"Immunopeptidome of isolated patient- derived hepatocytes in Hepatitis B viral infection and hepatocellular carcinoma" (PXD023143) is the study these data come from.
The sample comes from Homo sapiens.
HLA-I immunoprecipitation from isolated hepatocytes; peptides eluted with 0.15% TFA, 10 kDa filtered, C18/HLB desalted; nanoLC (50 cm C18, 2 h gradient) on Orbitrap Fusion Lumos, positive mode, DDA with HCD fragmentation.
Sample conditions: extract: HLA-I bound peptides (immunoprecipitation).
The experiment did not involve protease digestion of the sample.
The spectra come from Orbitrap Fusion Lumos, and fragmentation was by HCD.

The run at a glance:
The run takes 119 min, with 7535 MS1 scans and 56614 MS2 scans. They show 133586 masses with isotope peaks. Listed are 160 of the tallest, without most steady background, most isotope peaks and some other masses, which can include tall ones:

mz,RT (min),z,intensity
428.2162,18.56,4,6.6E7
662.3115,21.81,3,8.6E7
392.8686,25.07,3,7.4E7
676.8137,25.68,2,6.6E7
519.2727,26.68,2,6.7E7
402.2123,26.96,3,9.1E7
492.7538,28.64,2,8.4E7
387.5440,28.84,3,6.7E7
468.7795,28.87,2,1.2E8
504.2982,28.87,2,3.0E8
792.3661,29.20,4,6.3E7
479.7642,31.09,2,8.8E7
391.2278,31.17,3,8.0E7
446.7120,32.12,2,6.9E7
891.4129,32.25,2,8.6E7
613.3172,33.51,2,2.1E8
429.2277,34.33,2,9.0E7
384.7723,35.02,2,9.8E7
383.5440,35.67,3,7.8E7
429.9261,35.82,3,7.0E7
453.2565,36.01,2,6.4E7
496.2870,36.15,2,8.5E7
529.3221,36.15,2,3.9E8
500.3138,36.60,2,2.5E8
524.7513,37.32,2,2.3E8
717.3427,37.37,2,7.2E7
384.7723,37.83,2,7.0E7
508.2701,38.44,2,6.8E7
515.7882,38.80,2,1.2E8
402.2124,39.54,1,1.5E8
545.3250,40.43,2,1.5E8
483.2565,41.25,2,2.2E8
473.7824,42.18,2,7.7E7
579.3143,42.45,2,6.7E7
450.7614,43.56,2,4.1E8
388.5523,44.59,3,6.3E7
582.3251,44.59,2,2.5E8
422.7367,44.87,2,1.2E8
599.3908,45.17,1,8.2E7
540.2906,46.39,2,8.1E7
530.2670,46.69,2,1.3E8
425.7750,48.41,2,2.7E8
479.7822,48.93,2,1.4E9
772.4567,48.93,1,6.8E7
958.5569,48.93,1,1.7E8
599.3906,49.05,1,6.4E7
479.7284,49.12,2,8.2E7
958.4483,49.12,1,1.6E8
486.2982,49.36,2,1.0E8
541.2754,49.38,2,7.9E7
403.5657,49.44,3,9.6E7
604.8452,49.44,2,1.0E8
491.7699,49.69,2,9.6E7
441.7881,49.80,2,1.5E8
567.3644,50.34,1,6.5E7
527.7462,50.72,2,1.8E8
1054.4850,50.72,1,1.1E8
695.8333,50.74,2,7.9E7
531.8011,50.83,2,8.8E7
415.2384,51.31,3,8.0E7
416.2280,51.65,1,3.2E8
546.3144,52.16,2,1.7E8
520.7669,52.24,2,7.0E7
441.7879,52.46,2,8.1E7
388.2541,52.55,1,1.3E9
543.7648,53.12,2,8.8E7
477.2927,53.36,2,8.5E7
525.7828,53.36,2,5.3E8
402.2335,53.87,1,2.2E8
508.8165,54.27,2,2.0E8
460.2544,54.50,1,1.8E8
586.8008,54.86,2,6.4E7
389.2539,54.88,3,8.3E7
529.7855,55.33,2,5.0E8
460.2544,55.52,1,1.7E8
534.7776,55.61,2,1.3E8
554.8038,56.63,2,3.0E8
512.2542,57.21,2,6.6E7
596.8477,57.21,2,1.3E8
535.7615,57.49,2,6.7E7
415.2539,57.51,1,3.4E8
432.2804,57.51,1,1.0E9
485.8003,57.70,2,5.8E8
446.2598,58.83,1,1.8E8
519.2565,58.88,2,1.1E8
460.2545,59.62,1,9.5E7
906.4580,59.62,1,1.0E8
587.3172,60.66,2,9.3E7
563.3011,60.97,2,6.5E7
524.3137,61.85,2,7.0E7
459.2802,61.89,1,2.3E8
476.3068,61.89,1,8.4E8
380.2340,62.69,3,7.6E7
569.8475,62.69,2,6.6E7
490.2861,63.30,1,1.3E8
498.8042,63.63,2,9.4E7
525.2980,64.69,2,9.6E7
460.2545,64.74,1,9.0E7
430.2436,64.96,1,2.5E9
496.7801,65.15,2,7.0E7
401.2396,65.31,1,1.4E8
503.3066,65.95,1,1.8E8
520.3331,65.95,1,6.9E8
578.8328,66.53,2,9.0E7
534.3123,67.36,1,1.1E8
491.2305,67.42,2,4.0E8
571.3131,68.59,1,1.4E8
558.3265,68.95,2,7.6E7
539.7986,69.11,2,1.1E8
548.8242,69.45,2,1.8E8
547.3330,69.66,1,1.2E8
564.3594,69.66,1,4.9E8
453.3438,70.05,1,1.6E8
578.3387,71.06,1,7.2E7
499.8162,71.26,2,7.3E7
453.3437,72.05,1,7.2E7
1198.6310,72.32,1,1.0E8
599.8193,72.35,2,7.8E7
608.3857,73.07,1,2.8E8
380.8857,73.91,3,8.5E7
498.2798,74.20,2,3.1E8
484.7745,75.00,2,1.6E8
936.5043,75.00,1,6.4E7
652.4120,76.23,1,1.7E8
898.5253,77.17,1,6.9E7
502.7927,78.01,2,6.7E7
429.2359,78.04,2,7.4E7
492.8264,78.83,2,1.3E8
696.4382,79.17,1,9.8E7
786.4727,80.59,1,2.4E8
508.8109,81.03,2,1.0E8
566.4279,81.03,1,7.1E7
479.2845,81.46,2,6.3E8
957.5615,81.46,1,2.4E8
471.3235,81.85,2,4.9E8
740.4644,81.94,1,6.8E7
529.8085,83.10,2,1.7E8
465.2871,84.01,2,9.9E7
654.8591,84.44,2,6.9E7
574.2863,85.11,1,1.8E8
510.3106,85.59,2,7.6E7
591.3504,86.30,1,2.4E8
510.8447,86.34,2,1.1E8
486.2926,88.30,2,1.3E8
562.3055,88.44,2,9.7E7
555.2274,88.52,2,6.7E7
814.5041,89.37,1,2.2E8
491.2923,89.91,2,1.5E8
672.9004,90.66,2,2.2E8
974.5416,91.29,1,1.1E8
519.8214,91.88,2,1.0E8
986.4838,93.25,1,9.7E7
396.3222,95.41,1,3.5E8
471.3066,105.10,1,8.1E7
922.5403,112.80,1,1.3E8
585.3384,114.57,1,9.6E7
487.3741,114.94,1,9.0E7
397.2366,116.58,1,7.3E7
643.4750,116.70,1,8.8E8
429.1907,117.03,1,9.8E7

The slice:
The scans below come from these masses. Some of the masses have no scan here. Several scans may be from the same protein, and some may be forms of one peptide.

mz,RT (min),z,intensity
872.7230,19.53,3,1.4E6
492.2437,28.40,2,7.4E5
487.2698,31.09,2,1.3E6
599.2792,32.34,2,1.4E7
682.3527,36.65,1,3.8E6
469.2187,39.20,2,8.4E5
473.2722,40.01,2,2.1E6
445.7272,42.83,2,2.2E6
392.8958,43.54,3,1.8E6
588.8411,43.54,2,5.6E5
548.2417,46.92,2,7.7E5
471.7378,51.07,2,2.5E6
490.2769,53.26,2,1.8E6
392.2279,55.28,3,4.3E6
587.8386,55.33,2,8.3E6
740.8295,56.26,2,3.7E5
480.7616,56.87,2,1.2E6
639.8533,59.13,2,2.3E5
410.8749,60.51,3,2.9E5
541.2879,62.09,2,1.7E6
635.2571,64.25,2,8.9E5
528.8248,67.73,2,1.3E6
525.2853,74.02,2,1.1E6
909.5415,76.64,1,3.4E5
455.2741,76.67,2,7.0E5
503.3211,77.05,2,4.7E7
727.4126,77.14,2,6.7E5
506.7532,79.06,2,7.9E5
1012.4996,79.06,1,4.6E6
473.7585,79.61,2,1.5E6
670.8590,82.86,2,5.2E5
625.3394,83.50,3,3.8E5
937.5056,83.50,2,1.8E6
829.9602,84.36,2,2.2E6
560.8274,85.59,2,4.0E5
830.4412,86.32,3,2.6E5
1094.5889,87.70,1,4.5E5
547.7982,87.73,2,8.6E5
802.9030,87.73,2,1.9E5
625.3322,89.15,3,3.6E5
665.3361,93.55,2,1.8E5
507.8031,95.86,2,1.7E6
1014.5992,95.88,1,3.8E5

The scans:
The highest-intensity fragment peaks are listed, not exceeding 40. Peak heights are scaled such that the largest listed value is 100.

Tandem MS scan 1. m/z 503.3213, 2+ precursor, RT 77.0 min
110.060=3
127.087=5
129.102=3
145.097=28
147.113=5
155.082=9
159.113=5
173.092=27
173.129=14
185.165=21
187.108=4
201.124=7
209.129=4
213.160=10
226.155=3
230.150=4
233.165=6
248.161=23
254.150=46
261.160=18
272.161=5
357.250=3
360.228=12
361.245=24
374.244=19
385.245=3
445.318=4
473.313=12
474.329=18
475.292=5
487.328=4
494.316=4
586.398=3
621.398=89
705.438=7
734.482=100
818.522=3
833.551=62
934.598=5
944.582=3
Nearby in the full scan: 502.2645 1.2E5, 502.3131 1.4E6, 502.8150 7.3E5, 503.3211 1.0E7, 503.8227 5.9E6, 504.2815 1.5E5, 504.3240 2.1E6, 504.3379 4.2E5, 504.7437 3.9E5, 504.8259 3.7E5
What each peak is:
147.113: y1 +K
248.161: y2 +T
361.245: y3 +I
474.329: y4 +I
621.398: y5 +F
734.482: y6 +L
833.551: y7 +V
934.598: y8 +T
173.092: b2 +AT
272.161: b3 +V
385.245: b4 +L
129.102: y1-H2O
230.150: y2-H2O
155.082: b2-H2O
254.150: b3-H2O
145.097: a2
357.250: a4
494.316: parent-H2O++
173.129: int(TV-CO)
185.165: int(VL-CO)
201.124: int(TV)
213.160: int(VL)
233.165: int(LF-CO)
261.160: int(LF)
360.228: int(VLF)
374.244: int(LFI)
473.313: int(VLFI)
475.292: int(FIIT)
487.328: int(LFII)
Proposed peptides:
* ATVLFIITK (0.50)
* ATVIFIITK (0.50)

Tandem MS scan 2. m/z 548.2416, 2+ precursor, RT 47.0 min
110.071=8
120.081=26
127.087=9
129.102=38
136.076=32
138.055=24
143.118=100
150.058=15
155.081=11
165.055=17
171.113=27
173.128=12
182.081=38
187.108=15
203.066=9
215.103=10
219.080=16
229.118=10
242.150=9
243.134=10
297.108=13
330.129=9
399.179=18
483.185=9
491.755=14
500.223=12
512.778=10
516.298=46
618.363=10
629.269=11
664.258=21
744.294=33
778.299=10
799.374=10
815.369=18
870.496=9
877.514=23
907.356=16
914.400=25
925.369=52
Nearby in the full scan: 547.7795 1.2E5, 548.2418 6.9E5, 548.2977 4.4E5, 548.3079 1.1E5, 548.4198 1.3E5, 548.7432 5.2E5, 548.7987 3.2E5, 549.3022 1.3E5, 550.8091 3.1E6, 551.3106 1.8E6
What each peak is:
182.081: y1 +Y
297.108: y2 +D
664.258: y5 +HTE
778.299: y6 +N
925.369: y7 +F
171.113: b2 +AV
799.374: b7
914.400: b8 +D
907.356: y7-H2O
143.118: a2
399.179: int(FNH)
483.185: int(HTED)
500.223: int(FNHT)
110.071: imm. H
120.081: imm. F
136.076: imm. Y
Proposed peptides:
* AVFNHTEDY (0.99)

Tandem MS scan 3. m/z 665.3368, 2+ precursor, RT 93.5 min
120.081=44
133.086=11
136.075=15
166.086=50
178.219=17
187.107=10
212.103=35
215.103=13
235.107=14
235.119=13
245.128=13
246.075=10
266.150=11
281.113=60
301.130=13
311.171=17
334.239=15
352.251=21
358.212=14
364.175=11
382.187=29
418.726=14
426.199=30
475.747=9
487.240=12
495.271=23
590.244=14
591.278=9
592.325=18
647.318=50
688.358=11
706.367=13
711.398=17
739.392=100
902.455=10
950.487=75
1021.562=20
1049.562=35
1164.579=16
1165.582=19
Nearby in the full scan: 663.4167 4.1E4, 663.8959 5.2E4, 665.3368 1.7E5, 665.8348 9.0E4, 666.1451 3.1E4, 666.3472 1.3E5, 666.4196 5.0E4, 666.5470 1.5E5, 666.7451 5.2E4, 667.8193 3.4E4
What each peak is:
166.086: y1 +F
281.113: y2 +D
591.278: y5 +PNV
245.128: b2 +FP
382.187: b3 +H
739.392: b6 +PFL
418.726: b7++ +P
950.487: b8 +N
475.747: b8++
1049.562: b9 +V
1164.579: b10 +D
364.175: b3-H2O
711.398: a6
1021.562: a9
187.107: int(VD-CO)
212.103: int(PN)
215.103: int(VD)
235.119: int(PH)
311.171: int(PNV)
358.212: int(PFL)
426.199: int(PNVD)
495.271: int(HPFL)
592.325: int(PHPFL)
120.081: imm. F
1165.582: b10 M+1
Proposed peptides:
* FPHPFLPNVDF (0.98)

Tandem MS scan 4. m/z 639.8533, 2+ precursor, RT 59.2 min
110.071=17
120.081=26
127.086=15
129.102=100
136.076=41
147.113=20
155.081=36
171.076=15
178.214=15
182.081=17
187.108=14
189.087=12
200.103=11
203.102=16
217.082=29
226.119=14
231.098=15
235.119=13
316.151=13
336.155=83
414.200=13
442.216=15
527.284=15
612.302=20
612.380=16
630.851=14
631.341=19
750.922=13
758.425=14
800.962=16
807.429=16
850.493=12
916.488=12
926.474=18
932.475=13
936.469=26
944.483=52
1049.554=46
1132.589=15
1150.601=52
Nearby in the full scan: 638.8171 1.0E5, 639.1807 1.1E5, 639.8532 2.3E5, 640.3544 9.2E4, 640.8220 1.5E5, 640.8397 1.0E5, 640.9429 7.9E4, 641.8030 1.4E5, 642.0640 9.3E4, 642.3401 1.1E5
What each peak is:
147.113: y1 +K
807.429: y7
936.469: y8 +E
1049.554: y9 +I
1150.601: y10 +T
932.475: b8
1132.589: b10 +TV
129.102: y1-H2O
630.851: parent-H2O++
631.341: parent-NH3++
Proposed peptides:
* KTIEDTLMTVK (0.99)

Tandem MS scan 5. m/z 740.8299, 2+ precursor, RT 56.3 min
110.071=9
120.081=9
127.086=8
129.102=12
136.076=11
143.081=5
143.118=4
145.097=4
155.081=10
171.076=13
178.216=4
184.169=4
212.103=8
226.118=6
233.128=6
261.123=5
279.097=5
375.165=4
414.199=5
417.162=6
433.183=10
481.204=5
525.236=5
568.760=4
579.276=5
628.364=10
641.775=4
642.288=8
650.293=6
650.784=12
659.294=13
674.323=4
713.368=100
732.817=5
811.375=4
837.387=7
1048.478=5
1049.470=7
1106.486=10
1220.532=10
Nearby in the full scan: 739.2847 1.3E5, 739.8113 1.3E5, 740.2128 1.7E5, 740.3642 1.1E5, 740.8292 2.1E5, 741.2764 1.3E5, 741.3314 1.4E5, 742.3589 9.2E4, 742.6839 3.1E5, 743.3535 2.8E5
What each peak is:
433.183: y3 +HNY
674.323: y5 +QL
837.387: y6 +Y
1049.470: y8 +PD
525.236: y8++
1106.486: y9 +G
1220.532: y10 +N
659.294: y11++ +P
261.123: b2 +YP
375.165: b3 +N
1048.478: b9
650.293: b11++ +HN
279.097: y2-NH3
650.784: y11-NH3++
641.775: b11-NH3++
233.128: a2
481.204: int(PNGPD)
110.071: imm. H
136.076: imm. Y
Proposed peptides:
* YPNGPDYQLHNY (0.99)

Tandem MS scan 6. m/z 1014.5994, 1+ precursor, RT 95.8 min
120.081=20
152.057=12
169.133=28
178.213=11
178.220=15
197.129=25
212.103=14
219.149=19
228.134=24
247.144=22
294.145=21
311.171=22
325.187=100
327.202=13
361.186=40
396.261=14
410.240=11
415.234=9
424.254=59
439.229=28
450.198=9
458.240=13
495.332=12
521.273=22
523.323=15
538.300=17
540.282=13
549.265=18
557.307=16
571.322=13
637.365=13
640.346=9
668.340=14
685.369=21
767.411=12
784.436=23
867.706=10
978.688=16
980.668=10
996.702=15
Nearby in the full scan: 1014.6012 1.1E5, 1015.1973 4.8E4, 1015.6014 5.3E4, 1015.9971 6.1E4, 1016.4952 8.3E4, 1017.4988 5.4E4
What each peak is:
247.144: b2 +FV
361.186: b3 +N
458.240: b4 +P
557.307: b5 +V
685.369: b6 +Q
784.436: b7 +V
540.282: b5-NH3
668.340: b6-NH3
767.411: b7-NH3
219.149: a2
311.171: int(VNP)
325.187: int(PVQ)
327.202: int(VQV)
410.240: int(VNPV)
424.254: int(PVQV)
439.229: int(NPVQ)
523.323: int(PVQVV)
120.081: imm. F
Proposed peptides:
* FVNPVQVVL (0.99)

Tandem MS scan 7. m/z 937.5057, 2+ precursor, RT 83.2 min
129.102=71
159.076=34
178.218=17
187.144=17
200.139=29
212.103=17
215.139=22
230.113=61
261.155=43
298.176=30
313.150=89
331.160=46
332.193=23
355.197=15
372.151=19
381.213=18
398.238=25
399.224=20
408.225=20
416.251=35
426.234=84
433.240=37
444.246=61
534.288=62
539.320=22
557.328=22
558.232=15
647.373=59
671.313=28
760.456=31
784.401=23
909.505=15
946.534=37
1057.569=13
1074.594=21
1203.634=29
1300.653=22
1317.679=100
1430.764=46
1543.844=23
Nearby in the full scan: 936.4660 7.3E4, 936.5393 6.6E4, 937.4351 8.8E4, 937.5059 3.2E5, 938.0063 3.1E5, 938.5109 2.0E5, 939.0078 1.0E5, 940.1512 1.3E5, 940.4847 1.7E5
What each peak is:
261.155: y2 +KN
332.193: y3 +A
433.240: y4 +T
534.288: y5 +T
647.373: y6 +L
760.456: y7 +L
946.534: y8 +W
1074.594: y9 +Q
1203.634: y10 +E
1317.679: y11 +N
1430.764: y12 +I
1543.844: y13 +L
159.076: b2 +TG
230.113: b3 +A
331.160: b4 +T
444.246: b5 +L
557.328: b6 +I
1057.569: y9-NH3
1300.653: y11-NH3
212.103: b3-H2O
313.150: b4-H2O
426.234: b5-H2O
539.320: b6-H2O
416.251: a5
187.144: int(TL-CO)
200.139: int(AK)
215.139: int(TL)
372.151: int(NEQ)
558.232: int(NEQW)
Proposed peptides:
* TGATLINEQWLLTTAKN (0.99)

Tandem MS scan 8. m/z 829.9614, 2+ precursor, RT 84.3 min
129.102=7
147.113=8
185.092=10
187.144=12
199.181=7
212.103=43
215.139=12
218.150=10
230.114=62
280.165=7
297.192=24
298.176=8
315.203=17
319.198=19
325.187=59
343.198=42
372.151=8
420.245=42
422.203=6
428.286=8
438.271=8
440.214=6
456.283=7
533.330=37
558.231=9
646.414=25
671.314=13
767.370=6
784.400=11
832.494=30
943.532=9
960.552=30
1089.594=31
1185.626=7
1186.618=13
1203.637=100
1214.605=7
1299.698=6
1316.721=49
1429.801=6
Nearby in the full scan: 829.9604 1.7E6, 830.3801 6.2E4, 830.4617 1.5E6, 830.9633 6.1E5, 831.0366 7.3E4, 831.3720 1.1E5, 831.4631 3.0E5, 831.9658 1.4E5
What each peak is:
147.113: y1 +K
218.150: y2 +A
319.198: y3 +T
420.245: y4 +T
533.330: y5 +L
646.414: y6 +L
832.494: y7 +W
960.552: y8 +Q
1089.594: y9 +E
1203.637: y10 +N
1316.721: y11 +I
1429.801: y12 +L
230.114: b3 +GAT
343.198: b4 +L
456.283: b5 +I
129.102: y1-H2O
943.532: y8-NH3
1185.626: y10-H2O
1186.618: y10-NH3
1299.698: y11-NH3
212.103: b3-H2O
325.187: b4-H2O
438.271: b5-H2O
315.203: a4
428.286: a5
187.144: int(TL-CO)
215.139: int(TL)
372.151: int(NEQ)
558.231: int(NEQW)
Proposed peptides:
* GATLINEQWLLTTAK (0.99)

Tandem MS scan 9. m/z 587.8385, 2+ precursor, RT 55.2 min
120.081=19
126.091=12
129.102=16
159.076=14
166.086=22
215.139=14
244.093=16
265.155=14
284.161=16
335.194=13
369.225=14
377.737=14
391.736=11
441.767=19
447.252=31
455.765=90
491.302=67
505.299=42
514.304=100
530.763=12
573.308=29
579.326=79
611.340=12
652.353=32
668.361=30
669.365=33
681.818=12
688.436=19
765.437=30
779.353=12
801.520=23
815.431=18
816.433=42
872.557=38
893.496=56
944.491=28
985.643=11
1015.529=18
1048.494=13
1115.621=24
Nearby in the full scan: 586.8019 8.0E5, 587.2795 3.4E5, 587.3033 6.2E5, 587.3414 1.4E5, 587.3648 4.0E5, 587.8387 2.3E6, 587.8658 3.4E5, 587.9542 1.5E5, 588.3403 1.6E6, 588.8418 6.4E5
What each peak is:
166.086: y1 +F
265.155: y2 +V
335.194: b5++
391.736: b6++ +I
455.765: b7++ +Q
505.299: b8++ +V
652.353: b5-NH3
765.437: b6-NH3
893.496: b7-NH3
447.252: b7-NH3++
579.326: parent-NH3++
120.081: imm. F
Proposed peptides:
* RIRENIQVF (0.99)

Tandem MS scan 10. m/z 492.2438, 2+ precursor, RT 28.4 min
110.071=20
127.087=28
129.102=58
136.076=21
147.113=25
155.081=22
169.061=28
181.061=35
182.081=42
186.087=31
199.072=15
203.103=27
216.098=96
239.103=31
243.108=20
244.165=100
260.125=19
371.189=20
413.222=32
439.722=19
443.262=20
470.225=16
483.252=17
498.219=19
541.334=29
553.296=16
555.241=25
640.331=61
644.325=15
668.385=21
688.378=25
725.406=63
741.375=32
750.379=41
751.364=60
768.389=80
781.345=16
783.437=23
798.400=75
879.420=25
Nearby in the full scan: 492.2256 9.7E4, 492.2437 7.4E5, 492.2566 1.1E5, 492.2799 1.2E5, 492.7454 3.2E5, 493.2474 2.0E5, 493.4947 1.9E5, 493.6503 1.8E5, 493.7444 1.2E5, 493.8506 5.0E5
What each peak is:
182.081: y1 +Y
239.103: y2 +G
553.296: y5 +KVS
640.331: y6 +S
768.389: y7 +Q
216.098: b2 +SQ
750.379: y7-H2O
751.364: y7-NH3
879.420: y8-NH3
439.722: y8-H2O++
199.072: b2-NH3
443.262: int(QSKV)
136.076: imm. Y
Proposed peptides:
* SQQSKVSGY (0.99)

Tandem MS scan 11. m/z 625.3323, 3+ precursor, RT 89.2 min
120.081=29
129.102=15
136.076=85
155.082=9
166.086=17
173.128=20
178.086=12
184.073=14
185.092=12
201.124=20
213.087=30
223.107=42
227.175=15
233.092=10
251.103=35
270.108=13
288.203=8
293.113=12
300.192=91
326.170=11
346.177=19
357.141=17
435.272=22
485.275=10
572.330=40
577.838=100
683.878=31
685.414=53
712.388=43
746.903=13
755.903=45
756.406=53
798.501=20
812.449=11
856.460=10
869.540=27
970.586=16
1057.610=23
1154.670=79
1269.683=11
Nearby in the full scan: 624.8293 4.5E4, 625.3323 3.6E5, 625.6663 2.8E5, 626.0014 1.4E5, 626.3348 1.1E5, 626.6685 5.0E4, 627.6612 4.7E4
What each peak is:
288.203: y2 +RL
435.272: y3 +F
572.330: y4 +H
685.414: y5 +L
798.501: y6 +I
869.540: y7 +A
970.586: y8 +T
1057.610: y9 +S
1154.670: y10 +P
577.838: y10++
1269.683: y11 +D
683.878: y12++ +P
712.388: y13++ +G
755.903: y14++ +S
812.449: y15++ +L
251.103: b2 +YS
746.903: y14-H2O++
233.092: b2-H2O
346.177: b3-H2O
223.107: a2
155.082: int(GP)
173.128: int(SL-CO)
185.092: int(PS)
201.124: int(SL)
213.087: int(PD)
227.175: int(IL)
270.108: int(GPD)
357.141: int(SGPD)
120.081: imm. F
136.076: imm. Y
756.406: y14++ M+1
Proposed peptides:
* YSLSGPDPSTAILHFRL (0.99)

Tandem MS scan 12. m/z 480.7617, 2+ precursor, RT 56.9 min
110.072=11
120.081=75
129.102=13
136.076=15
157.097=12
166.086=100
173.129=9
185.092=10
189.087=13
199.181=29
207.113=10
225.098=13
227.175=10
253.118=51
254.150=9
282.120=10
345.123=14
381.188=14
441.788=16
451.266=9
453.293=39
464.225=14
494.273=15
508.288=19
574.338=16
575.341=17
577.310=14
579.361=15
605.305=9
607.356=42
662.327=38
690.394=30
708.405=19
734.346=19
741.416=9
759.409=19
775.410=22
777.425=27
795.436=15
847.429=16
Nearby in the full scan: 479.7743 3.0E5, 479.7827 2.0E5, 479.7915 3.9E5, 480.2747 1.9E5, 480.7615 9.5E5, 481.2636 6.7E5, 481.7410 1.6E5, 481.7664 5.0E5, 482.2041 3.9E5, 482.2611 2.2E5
What each peak is:
166.086: y1 +F
253.118: y2 +S
734.346: y7
847.429: y8 +L
227.175: b2 +IL
451.266: b4 +SH
508.288: b5 +G
607.356: b6 +V
708.405: b7 +T
795.436: b8 +S
690.394: b7-H2O
777.425: b8-H2O
199.181: a2
579.361: a6
129.102: int(GV-CO)
157.097: int(GV)
189.087: int(TS)
225.098: int(SH)
282.120: int(SHG)
381.188: int(SHGV)
110.072: imm. H
120.081: imm. F
Proposed peptides:
* ILSHGVTSF (0.99)

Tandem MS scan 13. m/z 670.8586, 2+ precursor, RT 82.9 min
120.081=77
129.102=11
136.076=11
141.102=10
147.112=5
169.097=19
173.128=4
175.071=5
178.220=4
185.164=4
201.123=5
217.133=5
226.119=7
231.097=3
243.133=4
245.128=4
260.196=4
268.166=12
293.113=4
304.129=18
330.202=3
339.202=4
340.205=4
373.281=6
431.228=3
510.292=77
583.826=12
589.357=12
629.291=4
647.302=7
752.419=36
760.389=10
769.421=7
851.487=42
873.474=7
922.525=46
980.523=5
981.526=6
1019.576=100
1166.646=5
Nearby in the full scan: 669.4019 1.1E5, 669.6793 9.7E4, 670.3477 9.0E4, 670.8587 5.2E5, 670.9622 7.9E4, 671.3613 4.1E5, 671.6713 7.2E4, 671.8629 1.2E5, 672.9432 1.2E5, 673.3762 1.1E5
What each peak is:
147.112: y1 +K
260.196: y2 +L
373.281: y3 +L
589.357: y5 +SE
752.419: y6 +Y
851.487: y7 +V
922.525: y8 +A
1019.576: y9 +P
510.292: y9++
1166.646: y10 +F
583.826: y10++
175.071: b2 +SS
129.102: y1-H2O
304.129: b3-H2O
141.102: int(PA-CO)
169.097: int(PA)
217.133: int(FP-CO)
243.133: int(EL)
245.128: int(FP)
268.166: int(PAV)
431.228: int(PAVY)
647.302: int(PAVYSE)
120.081: imm. F
136.076: imm. Y
Proposed peptides:
* SSFPAVYSELLK (0.99)

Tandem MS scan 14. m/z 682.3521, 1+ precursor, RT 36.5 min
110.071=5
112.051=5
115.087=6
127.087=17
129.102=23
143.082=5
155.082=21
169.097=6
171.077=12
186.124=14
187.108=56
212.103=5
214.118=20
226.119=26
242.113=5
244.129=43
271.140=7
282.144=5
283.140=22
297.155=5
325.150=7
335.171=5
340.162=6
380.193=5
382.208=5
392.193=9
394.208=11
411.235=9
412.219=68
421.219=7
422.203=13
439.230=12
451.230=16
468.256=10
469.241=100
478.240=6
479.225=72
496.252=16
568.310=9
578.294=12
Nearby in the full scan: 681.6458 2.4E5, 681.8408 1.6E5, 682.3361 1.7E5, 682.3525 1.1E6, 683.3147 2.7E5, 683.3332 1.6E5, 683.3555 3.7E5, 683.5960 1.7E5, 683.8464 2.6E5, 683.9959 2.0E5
What each peak is:
187.108: y2 +PA
244.129: y3 +G
412.219: y5 +PA
469.241: y6 +G
214.118: b3 +VGG
271.140: b4 +G
439.230: b6 +PA
496.252: b7 +G
169.097: y2-H2O
226.119: y3-H2O
297.155: y4-H2O
421.219: b6-H2O
478.240: b7-H2O
129.102: a2
186.124: a3
411.235: a6
468.256: a7
127.087: int(GP-CO)
155.082: int(GP)
212.103: int(GGP)
283.140: int(GGPA)
Proposed peptides:
* VGGGPAGPA (0.90)

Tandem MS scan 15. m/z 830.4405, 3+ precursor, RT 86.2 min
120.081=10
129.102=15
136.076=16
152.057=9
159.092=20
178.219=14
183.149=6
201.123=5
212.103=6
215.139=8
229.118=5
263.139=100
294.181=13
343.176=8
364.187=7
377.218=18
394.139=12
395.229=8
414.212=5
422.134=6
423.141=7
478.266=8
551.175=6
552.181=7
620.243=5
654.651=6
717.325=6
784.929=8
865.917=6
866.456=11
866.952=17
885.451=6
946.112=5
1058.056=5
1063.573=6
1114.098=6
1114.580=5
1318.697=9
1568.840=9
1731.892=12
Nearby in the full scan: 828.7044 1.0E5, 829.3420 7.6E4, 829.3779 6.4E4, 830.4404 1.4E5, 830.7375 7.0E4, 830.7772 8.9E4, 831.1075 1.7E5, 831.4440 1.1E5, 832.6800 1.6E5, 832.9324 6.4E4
What each peak is:
263.139: y2 +PF
364.187: y3 +T
343.176: b3 +GVW
414.212: b4 +A
1568.840: b16
784.929: b16++
1731.892: b17 +Y
866.456: b17++
1063.573: b21++
1114.098: b22++ +T
129.102: a2
201.123: int(VT)
229.118: int(DI)
294.181: int(PPV)
395.229: int(PPVT)
120.081: imm. F
136.076: imm. Y
159.092: imm. W
866.952: b17++ M+1
Proposed peptides:
* GVWASGEGKKVDIAGIYPPVTTPF (0.90)

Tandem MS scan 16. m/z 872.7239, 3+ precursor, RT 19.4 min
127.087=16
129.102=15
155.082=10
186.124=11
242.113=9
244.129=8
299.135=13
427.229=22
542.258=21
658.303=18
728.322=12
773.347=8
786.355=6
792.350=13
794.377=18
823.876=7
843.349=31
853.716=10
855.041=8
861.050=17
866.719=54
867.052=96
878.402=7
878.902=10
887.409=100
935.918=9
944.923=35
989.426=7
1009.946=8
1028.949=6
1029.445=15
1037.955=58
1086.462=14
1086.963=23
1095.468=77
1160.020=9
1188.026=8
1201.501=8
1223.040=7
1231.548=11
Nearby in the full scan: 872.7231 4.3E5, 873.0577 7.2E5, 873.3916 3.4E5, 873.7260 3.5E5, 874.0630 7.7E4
What each peak is: none
Proposed peptides: unidentified

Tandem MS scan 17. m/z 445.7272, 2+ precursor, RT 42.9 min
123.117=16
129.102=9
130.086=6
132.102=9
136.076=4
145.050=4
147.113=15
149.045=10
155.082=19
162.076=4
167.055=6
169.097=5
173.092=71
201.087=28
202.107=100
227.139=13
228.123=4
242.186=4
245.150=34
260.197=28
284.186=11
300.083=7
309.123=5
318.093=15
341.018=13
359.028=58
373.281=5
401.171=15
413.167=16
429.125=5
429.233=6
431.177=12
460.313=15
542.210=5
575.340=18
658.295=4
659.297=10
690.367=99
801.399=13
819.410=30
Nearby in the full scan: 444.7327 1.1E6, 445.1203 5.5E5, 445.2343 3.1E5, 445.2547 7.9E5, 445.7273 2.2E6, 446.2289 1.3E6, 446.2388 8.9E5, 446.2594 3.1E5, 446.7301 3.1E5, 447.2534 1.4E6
What each peak is:
147.113: y1 +K
260.197: y2 +L
373.281: y3 +I
460.313: y4 +S
575.340: y5 +D
690.367: y6 +D
819.410: y7 +E
201.087: b2 +AE
129.102: y1-H2O
130.086: y1-NH3
242.186: y2-H2O
801.399: y7-H2O
173.092: a2
300.083: int(DDS-H2O)
318.093: int(DDS)
429.233: int(DSIL)
431.177: int(DDSI)
Proposed peptides:
* AEDDSILK (0.99)

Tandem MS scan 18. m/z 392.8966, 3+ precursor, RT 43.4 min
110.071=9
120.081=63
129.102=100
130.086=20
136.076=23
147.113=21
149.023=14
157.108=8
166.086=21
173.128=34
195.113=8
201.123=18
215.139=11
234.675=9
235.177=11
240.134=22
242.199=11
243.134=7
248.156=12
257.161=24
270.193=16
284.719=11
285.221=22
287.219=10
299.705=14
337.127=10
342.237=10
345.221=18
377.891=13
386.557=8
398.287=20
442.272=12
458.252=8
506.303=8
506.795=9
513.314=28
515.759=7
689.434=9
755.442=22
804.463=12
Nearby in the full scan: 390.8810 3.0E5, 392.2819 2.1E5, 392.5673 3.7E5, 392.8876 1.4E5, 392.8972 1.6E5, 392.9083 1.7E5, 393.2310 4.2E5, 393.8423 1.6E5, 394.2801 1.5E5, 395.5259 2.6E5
What each peak is:
166.086: y1 +F
270.193: b2 +RI
398.287: b3 +K
513.314: b4 +D
257.161: b4++
755.442: b6 +LE
442.272: b7++ +K
506.303: b8++ +Q
248.156: b4-H2O++
242.199: a2
120.081: imm. F
Proposed peptides:
* RIKDLEKQF (0.99)

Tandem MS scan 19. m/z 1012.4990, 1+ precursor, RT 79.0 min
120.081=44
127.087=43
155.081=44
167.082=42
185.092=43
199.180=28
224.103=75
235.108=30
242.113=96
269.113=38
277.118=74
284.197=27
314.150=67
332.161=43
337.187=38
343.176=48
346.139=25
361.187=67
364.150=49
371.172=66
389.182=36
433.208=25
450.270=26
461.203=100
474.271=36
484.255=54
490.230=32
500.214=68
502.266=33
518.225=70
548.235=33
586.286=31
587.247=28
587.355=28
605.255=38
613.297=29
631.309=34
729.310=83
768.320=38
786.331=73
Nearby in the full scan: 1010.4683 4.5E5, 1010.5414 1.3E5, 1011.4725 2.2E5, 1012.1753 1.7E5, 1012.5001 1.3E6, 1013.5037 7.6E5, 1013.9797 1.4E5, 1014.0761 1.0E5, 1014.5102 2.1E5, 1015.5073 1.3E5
What each peak is:
155.081: b2 +GP
242.113: b3 +S
389.182: b4 +F
518.225: b5 +E
605.255: b6 +S
768.320: b7 +Y
371.172: b4-H2O
500.214: b5-H2O
587.247: b6-H2O
127.087: a2
361.187: a4
490.230: a5
314.150: int(PSF-H2O)
332.161: int(PSF)
346.139: int(SFE-H2O)
364.150: int(SFE)
461.203: int(PSFE)
548.235: int(PSFES)
120.081: imm. F
Proposed peptides:
* GPSFESYLL (0.90)

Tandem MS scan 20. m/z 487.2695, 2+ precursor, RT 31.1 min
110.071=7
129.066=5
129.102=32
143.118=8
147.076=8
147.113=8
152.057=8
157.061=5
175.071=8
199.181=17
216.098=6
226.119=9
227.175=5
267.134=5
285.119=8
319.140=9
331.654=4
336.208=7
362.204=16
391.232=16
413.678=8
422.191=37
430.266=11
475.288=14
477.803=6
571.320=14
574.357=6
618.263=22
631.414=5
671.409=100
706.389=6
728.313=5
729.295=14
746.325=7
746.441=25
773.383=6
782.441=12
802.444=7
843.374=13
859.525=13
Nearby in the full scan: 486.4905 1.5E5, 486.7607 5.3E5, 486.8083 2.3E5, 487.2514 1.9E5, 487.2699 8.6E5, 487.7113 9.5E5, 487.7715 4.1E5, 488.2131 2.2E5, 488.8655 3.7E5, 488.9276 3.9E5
What each peak is:
147.113: y1 +K
362.204: y3 +SQ
475.288: y4 +L
574.357: y5 +V
671.409: y6 +P
336.208: y6++
175.071: b2 +SS
129.102: y1-H2O
782.441: y7-NH3
391.232: y7-H2O++
157.061: b2-H2O
285.119: b3-H2O
147.076: a2
Proposed peptides:
* SSQPVLSQK (0.99)

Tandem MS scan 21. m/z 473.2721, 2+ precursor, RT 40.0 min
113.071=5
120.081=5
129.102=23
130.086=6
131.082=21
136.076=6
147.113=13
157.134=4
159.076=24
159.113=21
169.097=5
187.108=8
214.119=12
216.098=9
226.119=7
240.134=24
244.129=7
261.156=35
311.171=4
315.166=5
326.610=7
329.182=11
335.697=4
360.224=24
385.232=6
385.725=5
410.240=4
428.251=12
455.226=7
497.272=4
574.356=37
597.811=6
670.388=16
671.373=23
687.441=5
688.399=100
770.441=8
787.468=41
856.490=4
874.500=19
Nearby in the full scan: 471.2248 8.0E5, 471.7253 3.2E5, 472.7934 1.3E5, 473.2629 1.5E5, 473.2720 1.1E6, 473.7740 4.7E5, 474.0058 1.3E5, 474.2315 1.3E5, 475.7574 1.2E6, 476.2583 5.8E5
What each peak is:
147.113: y1 +K
261.156: y2 +N
360.224: y3 +V
574.356: y5 +TL
688.399: y6 +N
787.468: y7 +V
874.500: y8 +S
159.076: b2 +AS
129.102: y1-H2O
130.086: y1-NH3
244.129: y2-NH3
670.388: y6-H2O
671.373: y6-NH3
335.697: y6-H2O++
770.441: y7-NH3
385.232: y7-H2O++
385.725: y7-NH3++
856.490: y8-H2O
240.134: b3-H2O
455.226: b5-H2O
131.082: a2
159.113: int(SV-CO)
169.097: int(SV-H2O)
187.108: int(SV)
214.119: int(VN)
216.098: int(NT)
311.171: int(NTL-H2O)
315.166: int(VNT)
329.182: int(NTL)
428.251: int(VNTL)
Proposed peptides:
* ASVNTLVNK (0.99)

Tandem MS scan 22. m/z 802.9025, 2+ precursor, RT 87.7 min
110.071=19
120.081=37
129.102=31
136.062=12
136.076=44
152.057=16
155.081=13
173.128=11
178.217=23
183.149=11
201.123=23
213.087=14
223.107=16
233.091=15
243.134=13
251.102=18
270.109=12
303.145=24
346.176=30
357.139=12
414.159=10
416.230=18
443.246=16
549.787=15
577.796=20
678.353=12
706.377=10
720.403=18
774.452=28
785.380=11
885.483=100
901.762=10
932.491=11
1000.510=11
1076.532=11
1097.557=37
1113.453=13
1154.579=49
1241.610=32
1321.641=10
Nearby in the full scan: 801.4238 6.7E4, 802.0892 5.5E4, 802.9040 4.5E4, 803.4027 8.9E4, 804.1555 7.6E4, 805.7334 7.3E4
Against scan 11, the neutral mass is about 269.18 Da lighter. Shared peaks include scan 11's b2. Moved by the same mass, divided by the ion's charge: that scan's y4 to 303.145 (y2 here), y5 to 416.230 (y3 here), y10 to 885.483 (y8 here), y10++ to 443.246 (y8++ here), y11 to 1000.510 (y9 here).
What each peak is:
303.145: y2 +HF
416.230: y3 +L
885.483: y8
443.246: y8++
1000.510: y9 +D
1097.557: y10 +P
1154.579: y11 +G
577.796: y11++
1241.610: y12 +S
251.102: b2 +YS
233.091: b2-H2O
346.176: b3-H2O
223.107: a2
155.081: int(GP)
173.128: int(SL-CO)
201.123: int(SL)
213.087: int(PD)
270.109: int(GPD)
357.139: int(SGPD)
110.071: imm. H
120.081: imm. F
136.076: imm. Y
Proposed peptides:
* YSLSGPDPSTAILHF (0.99)

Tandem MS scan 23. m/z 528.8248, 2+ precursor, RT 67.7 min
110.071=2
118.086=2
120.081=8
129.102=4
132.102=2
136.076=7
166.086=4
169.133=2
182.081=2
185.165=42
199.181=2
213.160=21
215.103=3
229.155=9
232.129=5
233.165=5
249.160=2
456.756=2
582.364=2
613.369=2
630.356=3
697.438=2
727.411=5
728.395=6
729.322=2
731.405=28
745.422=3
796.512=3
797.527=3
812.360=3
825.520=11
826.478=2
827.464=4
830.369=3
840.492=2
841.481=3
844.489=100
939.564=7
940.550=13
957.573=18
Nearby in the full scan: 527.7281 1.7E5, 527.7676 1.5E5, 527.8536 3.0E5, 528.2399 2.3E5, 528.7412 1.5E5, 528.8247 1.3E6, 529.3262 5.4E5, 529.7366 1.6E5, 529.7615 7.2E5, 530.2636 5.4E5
What each peak is:
118.086: y1 +V
232.129: y2 +N
630.356: y5 +RLE
731.405: y6 +T
844.489: y7 +L
957.573: y8 +L
213.160: b2 +VL
825.520: b7
939.564: b8 +N
215.103: y2-NH3
826.478: y7-H2O
827.464: y7-NH3
940.550: y8-NH3
185.165: a2
797.527: a7
Proposed peptides:
* VLLTRLENV (0.99)

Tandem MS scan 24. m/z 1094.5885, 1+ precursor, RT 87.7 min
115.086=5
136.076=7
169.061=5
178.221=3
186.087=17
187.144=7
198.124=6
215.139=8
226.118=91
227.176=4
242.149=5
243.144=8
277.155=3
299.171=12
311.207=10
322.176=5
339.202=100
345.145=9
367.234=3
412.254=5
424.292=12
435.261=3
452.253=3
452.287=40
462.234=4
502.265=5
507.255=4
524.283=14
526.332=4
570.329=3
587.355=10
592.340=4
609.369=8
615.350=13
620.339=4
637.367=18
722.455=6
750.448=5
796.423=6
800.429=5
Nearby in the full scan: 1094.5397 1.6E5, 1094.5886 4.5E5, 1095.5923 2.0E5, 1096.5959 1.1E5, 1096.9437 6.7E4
What each peak is:
345.145: y2 +YY
796.423: y6
186.087: b2 +GQ
299.171: b3 +I
524.283: b5 +PQ
637.367: b6 +I
750.448: b7 +L
507.255: b5-NH3
620.339: b6-NH3
609.369: a6
722.455: a7
136.076: imm. Y
Proposed peptides:
* GQIPQILYY (0.99)

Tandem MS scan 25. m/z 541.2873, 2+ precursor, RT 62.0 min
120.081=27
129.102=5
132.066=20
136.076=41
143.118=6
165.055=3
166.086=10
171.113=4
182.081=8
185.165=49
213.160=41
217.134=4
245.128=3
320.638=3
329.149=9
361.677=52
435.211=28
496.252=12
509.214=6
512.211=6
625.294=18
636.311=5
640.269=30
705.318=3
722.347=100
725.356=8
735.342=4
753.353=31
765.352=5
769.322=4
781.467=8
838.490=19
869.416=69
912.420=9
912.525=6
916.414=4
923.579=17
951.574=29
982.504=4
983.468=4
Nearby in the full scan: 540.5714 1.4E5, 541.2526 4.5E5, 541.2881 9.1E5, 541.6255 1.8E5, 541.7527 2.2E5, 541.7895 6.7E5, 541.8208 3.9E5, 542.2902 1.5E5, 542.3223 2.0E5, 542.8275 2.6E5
What each peak is:
182.081: y1 +Y
496.252: y4 +GTR
625.294: y5 +E
722.347: y6 +P
361.677: y6++
869.416: y7 +F
435.211: y7++
982.504: y8 +I
213.160: b2 +VI
705.318: y6-NH3
185.165: a2
217.134: int(FP-CO)
245.128: int(FP)
120.081: imm. F
136.076: imm. Y
Proposed peptides:
* VIFPEGTRY (0.99)

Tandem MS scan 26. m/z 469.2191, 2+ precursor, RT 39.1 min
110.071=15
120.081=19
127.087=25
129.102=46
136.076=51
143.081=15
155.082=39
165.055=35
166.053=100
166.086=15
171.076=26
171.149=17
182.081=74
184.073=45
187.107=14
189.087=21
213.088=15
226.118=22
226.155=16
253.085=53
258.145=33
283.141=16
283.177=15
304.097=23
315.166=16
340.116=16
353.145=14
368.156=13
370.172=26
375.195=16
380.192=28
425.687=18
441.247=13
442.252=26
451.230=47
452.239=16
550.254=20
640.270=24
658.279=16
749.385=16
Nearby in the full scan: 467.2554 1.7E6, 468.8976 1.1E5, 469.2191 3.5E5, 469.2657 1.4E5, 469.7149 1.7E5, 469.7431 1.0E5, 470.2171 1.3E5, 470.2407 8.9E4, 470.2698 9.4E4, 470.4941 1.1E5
What each peak is:
166.053: y1 +M[Oxidation]
253.085: y2 +S
340.116: y3 +S
550.254: y5 +PL
189.087: y2-CH4SO
370.172: b4-H2O
Proposed peptides:
* QASTPLSSM[Oxidation] (0.99)

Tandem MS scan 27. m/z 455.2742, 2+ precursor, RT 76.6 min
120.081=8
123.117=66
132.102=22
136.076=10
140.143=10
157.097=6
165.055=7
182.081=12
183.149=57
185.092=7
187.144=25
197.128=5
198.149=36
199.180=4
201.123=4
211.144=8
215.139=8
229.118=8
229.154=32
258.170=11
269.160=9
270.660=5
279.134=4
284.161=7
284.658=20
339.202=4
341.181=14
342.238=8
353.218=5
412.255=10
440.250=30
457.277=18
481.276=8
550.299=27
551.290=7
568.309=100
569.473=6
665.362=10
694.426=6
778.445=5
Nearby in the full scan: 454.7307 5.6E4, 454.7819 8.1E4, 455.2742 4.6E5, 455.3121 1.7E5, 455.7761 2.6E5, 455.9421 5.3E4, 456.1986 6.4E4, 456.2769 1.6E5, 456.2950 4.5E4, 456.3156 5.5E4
What each peak is:
132.102: y1 +L
342.238: y3 +PI
185.092: b2 +SP
284.161: b3 +V
341.181: b4 +G
440.250: b5 +V
568.309: b6 +Q
665.362: b7 +P
778.445: b8 +I
550.299: b6-H2O
157.097: a2
412.255: a5
339.202: int(QPI)
353.218: int(PVGV)
481.276: int(PVGVQ)
Proposed peptides:
* SPVGVQPIL (0.99)

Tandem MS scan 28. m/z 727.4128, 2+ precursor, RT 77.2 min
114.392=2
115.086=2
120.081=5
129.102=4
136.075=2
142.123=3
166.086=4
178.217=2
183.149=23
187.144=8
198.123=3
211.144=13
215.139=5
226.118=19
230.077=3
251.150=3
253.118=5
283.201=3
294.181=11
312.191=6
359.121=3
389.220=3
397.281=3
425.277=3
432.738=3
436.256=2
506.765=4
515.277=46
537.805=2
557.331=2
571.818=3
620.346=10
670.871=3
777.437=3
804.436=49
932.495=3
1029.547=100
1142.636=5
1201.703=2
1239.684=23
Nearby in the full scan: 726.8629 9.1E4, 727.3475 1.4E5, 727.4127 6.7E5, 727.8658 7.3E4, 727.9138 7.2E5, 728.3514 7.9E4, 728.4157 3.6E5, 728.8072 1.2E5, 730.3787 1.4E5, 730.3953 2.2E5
What each peak is:
166.086: y1 +F
253.118: y2 +S
804.436: y7
932.495: y8 +Q
1029.547: y9 +P
515.277: y9++
1142.636: y10 +L
571.818: y10++
1239.684: y11 +P
620.346: y11++
670.871: y12++ +T
215.139: b2 +LT
312.191: b3 +P
425.277: b4 +L
1201.703: b11
506.765: y9-NH3++
294.181: b3-H2O
187.144: a2
397.281: a4
183.149: int(PL-CO)
198.123: int(PQ-CO)
211.144: int(PL)
226.118: int(PQ)
436.256: int(PLPQ)
120.081: imm. F
Proposed peptides:
* LTPLPQPNRALSF (0.99)

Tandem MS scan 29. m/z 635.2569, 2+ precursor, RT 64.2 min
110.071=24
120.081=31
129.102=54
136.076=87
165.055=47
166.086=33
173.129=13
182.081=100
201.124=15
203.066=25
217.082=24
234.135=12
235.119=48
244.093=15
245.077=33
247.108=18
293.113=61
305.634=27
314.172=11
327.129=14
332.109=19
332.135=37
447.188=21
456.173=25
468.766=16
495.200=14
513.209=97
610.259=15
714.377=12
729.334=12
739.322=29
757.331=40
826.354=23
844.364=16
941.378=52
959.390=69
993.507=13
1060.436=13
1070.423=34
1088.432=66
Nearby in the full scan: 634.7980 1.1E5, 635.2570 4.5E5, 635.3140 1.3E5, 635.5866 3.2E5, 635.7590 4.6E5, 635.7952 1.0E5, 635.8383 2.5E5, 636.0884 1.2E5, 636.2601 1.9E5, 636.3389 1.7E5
What each peak is:
182.081: y1 +Y
235.119: b2 +HP
513.209: b4 +DY
610.259: b5 +P
305.634: b5++
757.331: b6 +F
844.364: b7 +S
959.390: b8 +D
1088.432: b9 +E
293.113: y2-H2O
332.135: b3-H2O
495.200: b4-H2O
739.322: b6-H2O
826.354: b7-H2O
941.378: b8-H2O
1070.423: b9-H2O
729.334: a6
1060.436: a9
203.066: int(SD)
217.082: int(DE-CO)
245.077: int(DE)
332.109: int(SDE)
447.188: int(PFSD)
110.071: imm. H
120.081: imm. F
136.076: imm. Y
Proposed peptides:
* HPDYPFSDEY (0.99)

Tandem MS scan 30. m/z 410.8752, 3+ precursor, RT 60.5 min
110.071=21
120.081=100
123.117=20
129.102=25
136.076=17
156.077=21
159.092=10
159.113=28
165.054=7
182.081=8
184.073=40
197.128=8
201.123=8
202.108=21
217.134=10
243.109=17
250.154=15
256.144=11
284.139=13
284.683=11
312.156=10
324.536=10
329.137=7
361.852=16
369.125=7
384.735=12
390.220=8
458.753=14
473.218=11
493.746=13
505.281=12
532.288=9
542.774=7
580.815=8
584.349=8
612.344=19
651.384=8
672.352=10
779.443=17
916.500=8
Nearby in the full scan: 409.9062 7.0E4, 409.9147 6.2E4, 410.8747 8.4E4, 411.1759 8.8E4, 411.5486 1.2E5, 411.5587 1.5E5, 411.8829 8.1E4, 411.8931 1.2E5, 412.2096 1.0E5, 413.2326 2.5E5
What each peak is:
156.077: y1 +H
243.109: y2 +S
473.218: y4 +MV
672.352: y6 +AK
493.746: y8++ +WQ
361.852: y9+++ +P
217.134: a2
110.071: imm. H
120.081: imm. F
159.092: imm. W
Proposed peptides:
* FPWQAKMVSH (0.95)

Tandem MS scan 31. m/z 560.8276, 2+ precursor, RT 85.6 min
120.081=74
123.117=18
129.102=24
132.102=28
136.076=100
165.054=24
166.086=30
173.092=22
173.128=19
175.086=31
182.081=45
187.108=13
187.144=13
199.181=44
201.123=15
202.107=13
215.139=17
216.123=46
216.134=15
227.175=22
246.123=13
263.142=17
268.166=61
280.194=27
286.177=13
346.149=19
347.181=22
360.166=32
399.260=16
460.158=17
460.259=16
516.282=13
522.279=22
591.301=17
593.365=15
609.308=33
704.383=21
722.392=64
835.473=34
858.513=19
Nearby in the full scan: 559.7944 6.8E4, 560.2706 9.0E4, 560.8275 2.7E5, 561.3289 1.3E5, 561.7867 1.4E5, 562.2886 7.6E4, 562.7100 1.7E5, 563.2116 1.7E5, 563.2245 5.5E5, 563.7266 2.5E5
What each peak is:
132.102: y1 +L
263.142: y2 +M
522.279: y4 +KM
609.308: y5 +S
722.392: y6 +L
835.473: y7 +I
173.092: b2 +AT
286.177: b3 +I
399.260: b4 +I
858.513: b8
591.301: y5-H2O
704.383: y6-H2O
268.166: b3-H2O
460.259: int(LSKM)
Proposed peptides:
* ATIILSKMML (0.99)

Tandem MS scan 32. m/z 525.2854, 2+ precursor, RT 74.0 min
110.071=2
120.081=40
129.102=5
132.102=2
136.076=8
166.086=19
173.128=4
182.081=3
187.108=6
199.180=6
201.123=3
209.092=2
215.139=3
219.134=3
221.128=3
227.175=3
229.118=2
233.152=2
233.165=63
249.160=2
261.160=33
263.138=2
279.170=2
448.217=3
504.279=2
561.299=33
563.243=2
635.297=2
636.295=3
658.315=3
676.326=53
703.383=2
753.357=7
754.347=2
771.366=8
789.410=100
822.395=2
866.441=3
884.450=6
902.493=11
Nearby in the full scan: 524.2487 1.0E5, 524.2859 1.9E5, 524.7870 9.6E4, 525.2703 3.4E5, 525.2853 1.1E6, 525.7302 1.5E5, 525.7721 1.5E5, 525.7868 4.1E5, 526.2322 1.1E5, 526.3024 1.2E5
What each peak is:
132.102: y1 +L
504.279: y4 +SER
561.299: y5 +G
676.326: y6 +D
789.410: y7 +L
902.493: y8 +L
261.160: b2 +FL
658.315: y6-H2O
233.165: a2
199.180: int(LL-CO)
201.123: int(LD-CO)
227.175: int(LL)
229.118: int(LD)
120.081: imm. F
Proposed peptides:
* FLLDGSERL (0.99)

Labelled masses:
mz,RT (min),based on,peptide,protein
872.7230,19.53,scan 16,not assigned,-
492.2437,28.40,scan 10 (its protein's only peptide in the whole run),SQQSKVSGY,EEIG2 (rests on one peptide)
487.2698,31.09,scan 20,SSQPVLSQK,KMT2D
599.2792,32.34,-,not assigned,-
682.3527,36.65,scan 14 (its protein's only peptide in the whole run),VGGGPAGPA,ELAVL3 (rests on one peptide)
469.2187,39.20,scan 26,QASTPLSSM[Oxidation],EPAS1
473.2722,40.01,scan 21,ASVNTLVNK,ARFIP1
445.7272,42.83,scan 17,AEDDSILK,ATP5ME
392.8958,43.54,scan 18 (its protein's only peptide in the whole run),RIKDLEKQF,CCDC146 (rests on one peptide)
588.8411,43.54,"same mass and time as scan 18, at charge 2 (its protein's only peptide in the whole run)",RIKDLEKQF,CCDC146 (rests on one peptide)
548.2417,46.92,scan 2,AVFNHTEDY,CSTF1
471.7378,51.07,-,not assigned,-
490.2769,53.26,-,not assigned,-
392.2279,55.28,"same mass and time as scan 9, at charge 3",RIRENIQVF,AKR1C4
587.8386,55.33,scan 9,RIRENIQVF,AKR1C4
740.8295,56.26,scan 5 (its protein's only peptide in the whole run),YPNGPDYQLHNY,HOXA5 (rests on one peptide)
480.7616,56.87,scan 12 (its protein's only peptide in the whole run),ILSHGVTSF,AMDHD2 (rests on one peptide)
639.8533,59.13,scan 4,KTIEDTLMTVK,ARFIP1
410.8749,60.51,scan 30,FPWQAKMVSH,HP (or a close relative)
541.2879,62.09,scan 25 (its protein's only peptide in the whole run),VIFPEGTRY,AGPAT5 (rests on one peptide)
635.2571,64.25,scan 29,HPDYPFSDEY,AKR1C4
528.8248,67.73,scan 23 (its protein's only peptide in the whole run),VLLTRLENV,BAHD1 (rests on one peptide)
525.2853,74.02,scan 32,FLLDGSERL,COL6A2
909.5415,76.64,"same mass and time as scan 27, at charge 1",SPVGVQPIL,HP (or a close relative)
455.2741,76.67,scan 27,SPVGVQPIL,HP (or a close relative)
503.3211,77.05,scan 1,ATVLFIITK (I or L uncertain),UGT2B10 (or a close relative)
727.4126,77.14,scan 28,LTPLPQPNRALSF,MGST1
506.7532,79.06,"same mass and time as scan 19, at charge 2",GPSFESYLL,-
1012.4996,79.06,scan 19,GPSFESYLL,-
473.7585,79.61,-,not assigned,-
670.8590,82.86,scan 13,SSFPAVYSELLK,DOCK4
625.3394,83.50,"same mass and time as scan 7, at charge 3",TGATLINEQWLLTTAKN,HP (or a close relative)
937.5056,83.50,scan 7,TGATLINEQWLLTTAKN,HP (or a close relative)
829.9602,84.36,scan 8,GATLINEQWLLTTAK,HP (or a close relative)
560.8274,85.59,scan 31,ATIILSKMML,MGST1
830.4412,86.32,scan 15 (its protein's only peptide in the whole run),GVWASGEGKKVDIAGIYPPVTTPF,HOGA1 (rests on one peptide)
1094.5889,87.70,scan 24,GQIPQILYY,MYCBP2
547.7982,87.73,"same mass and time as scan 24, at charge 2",GQIPQILYY,MYCBP2
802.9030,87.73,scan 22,YSLSGPDPSTAILHF,MGST1
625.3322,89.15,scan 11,YSLSGPDPSTAILHFRL,MGST1
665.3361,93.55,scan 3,FPHPFLPNVDF,UGT2B10 (or a close relative)
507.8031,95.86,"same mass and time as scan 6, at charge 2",FVNPVQVVL,VPS13D
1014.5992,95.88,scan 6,FVNPVQVVL,VPS13D

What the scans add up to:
- Scans 1 and 3: 2 peptides of UDP-glucuronosyltransferase 2B10 (UGT2B10, P36537). These scans cover residues 265-275 and 501-509 of its 528 residues. Each could also come from a close relative.
- Scans 4 and 21: 2 peptides of Arfaptin-1 (ARFIP1, P53367). These scans cover residues 240-258 of its 373 residues.
- Scans 7, 8, 27 and 30: 4 peptides of Haptoglobin (HP, P00738). These scans cover residues 173-182, 187-203 and 326-334 of its 406 residues. Each could also come from a close relative.
- Scans 9 and 29: 2 peptides of Aldo-keto reductase family 1 member C4 (AKR1C4, P17516). These scans cover residues 276-284 and 314-323 of its 323 residues.
- Scans 11, 22, 28 and 31: 4 peptides of Microsomal glutathione S-transferase 1 (MGST1, P10620). These scans cover residues 20-29, 93-109 and 122-134 of its 155 residues.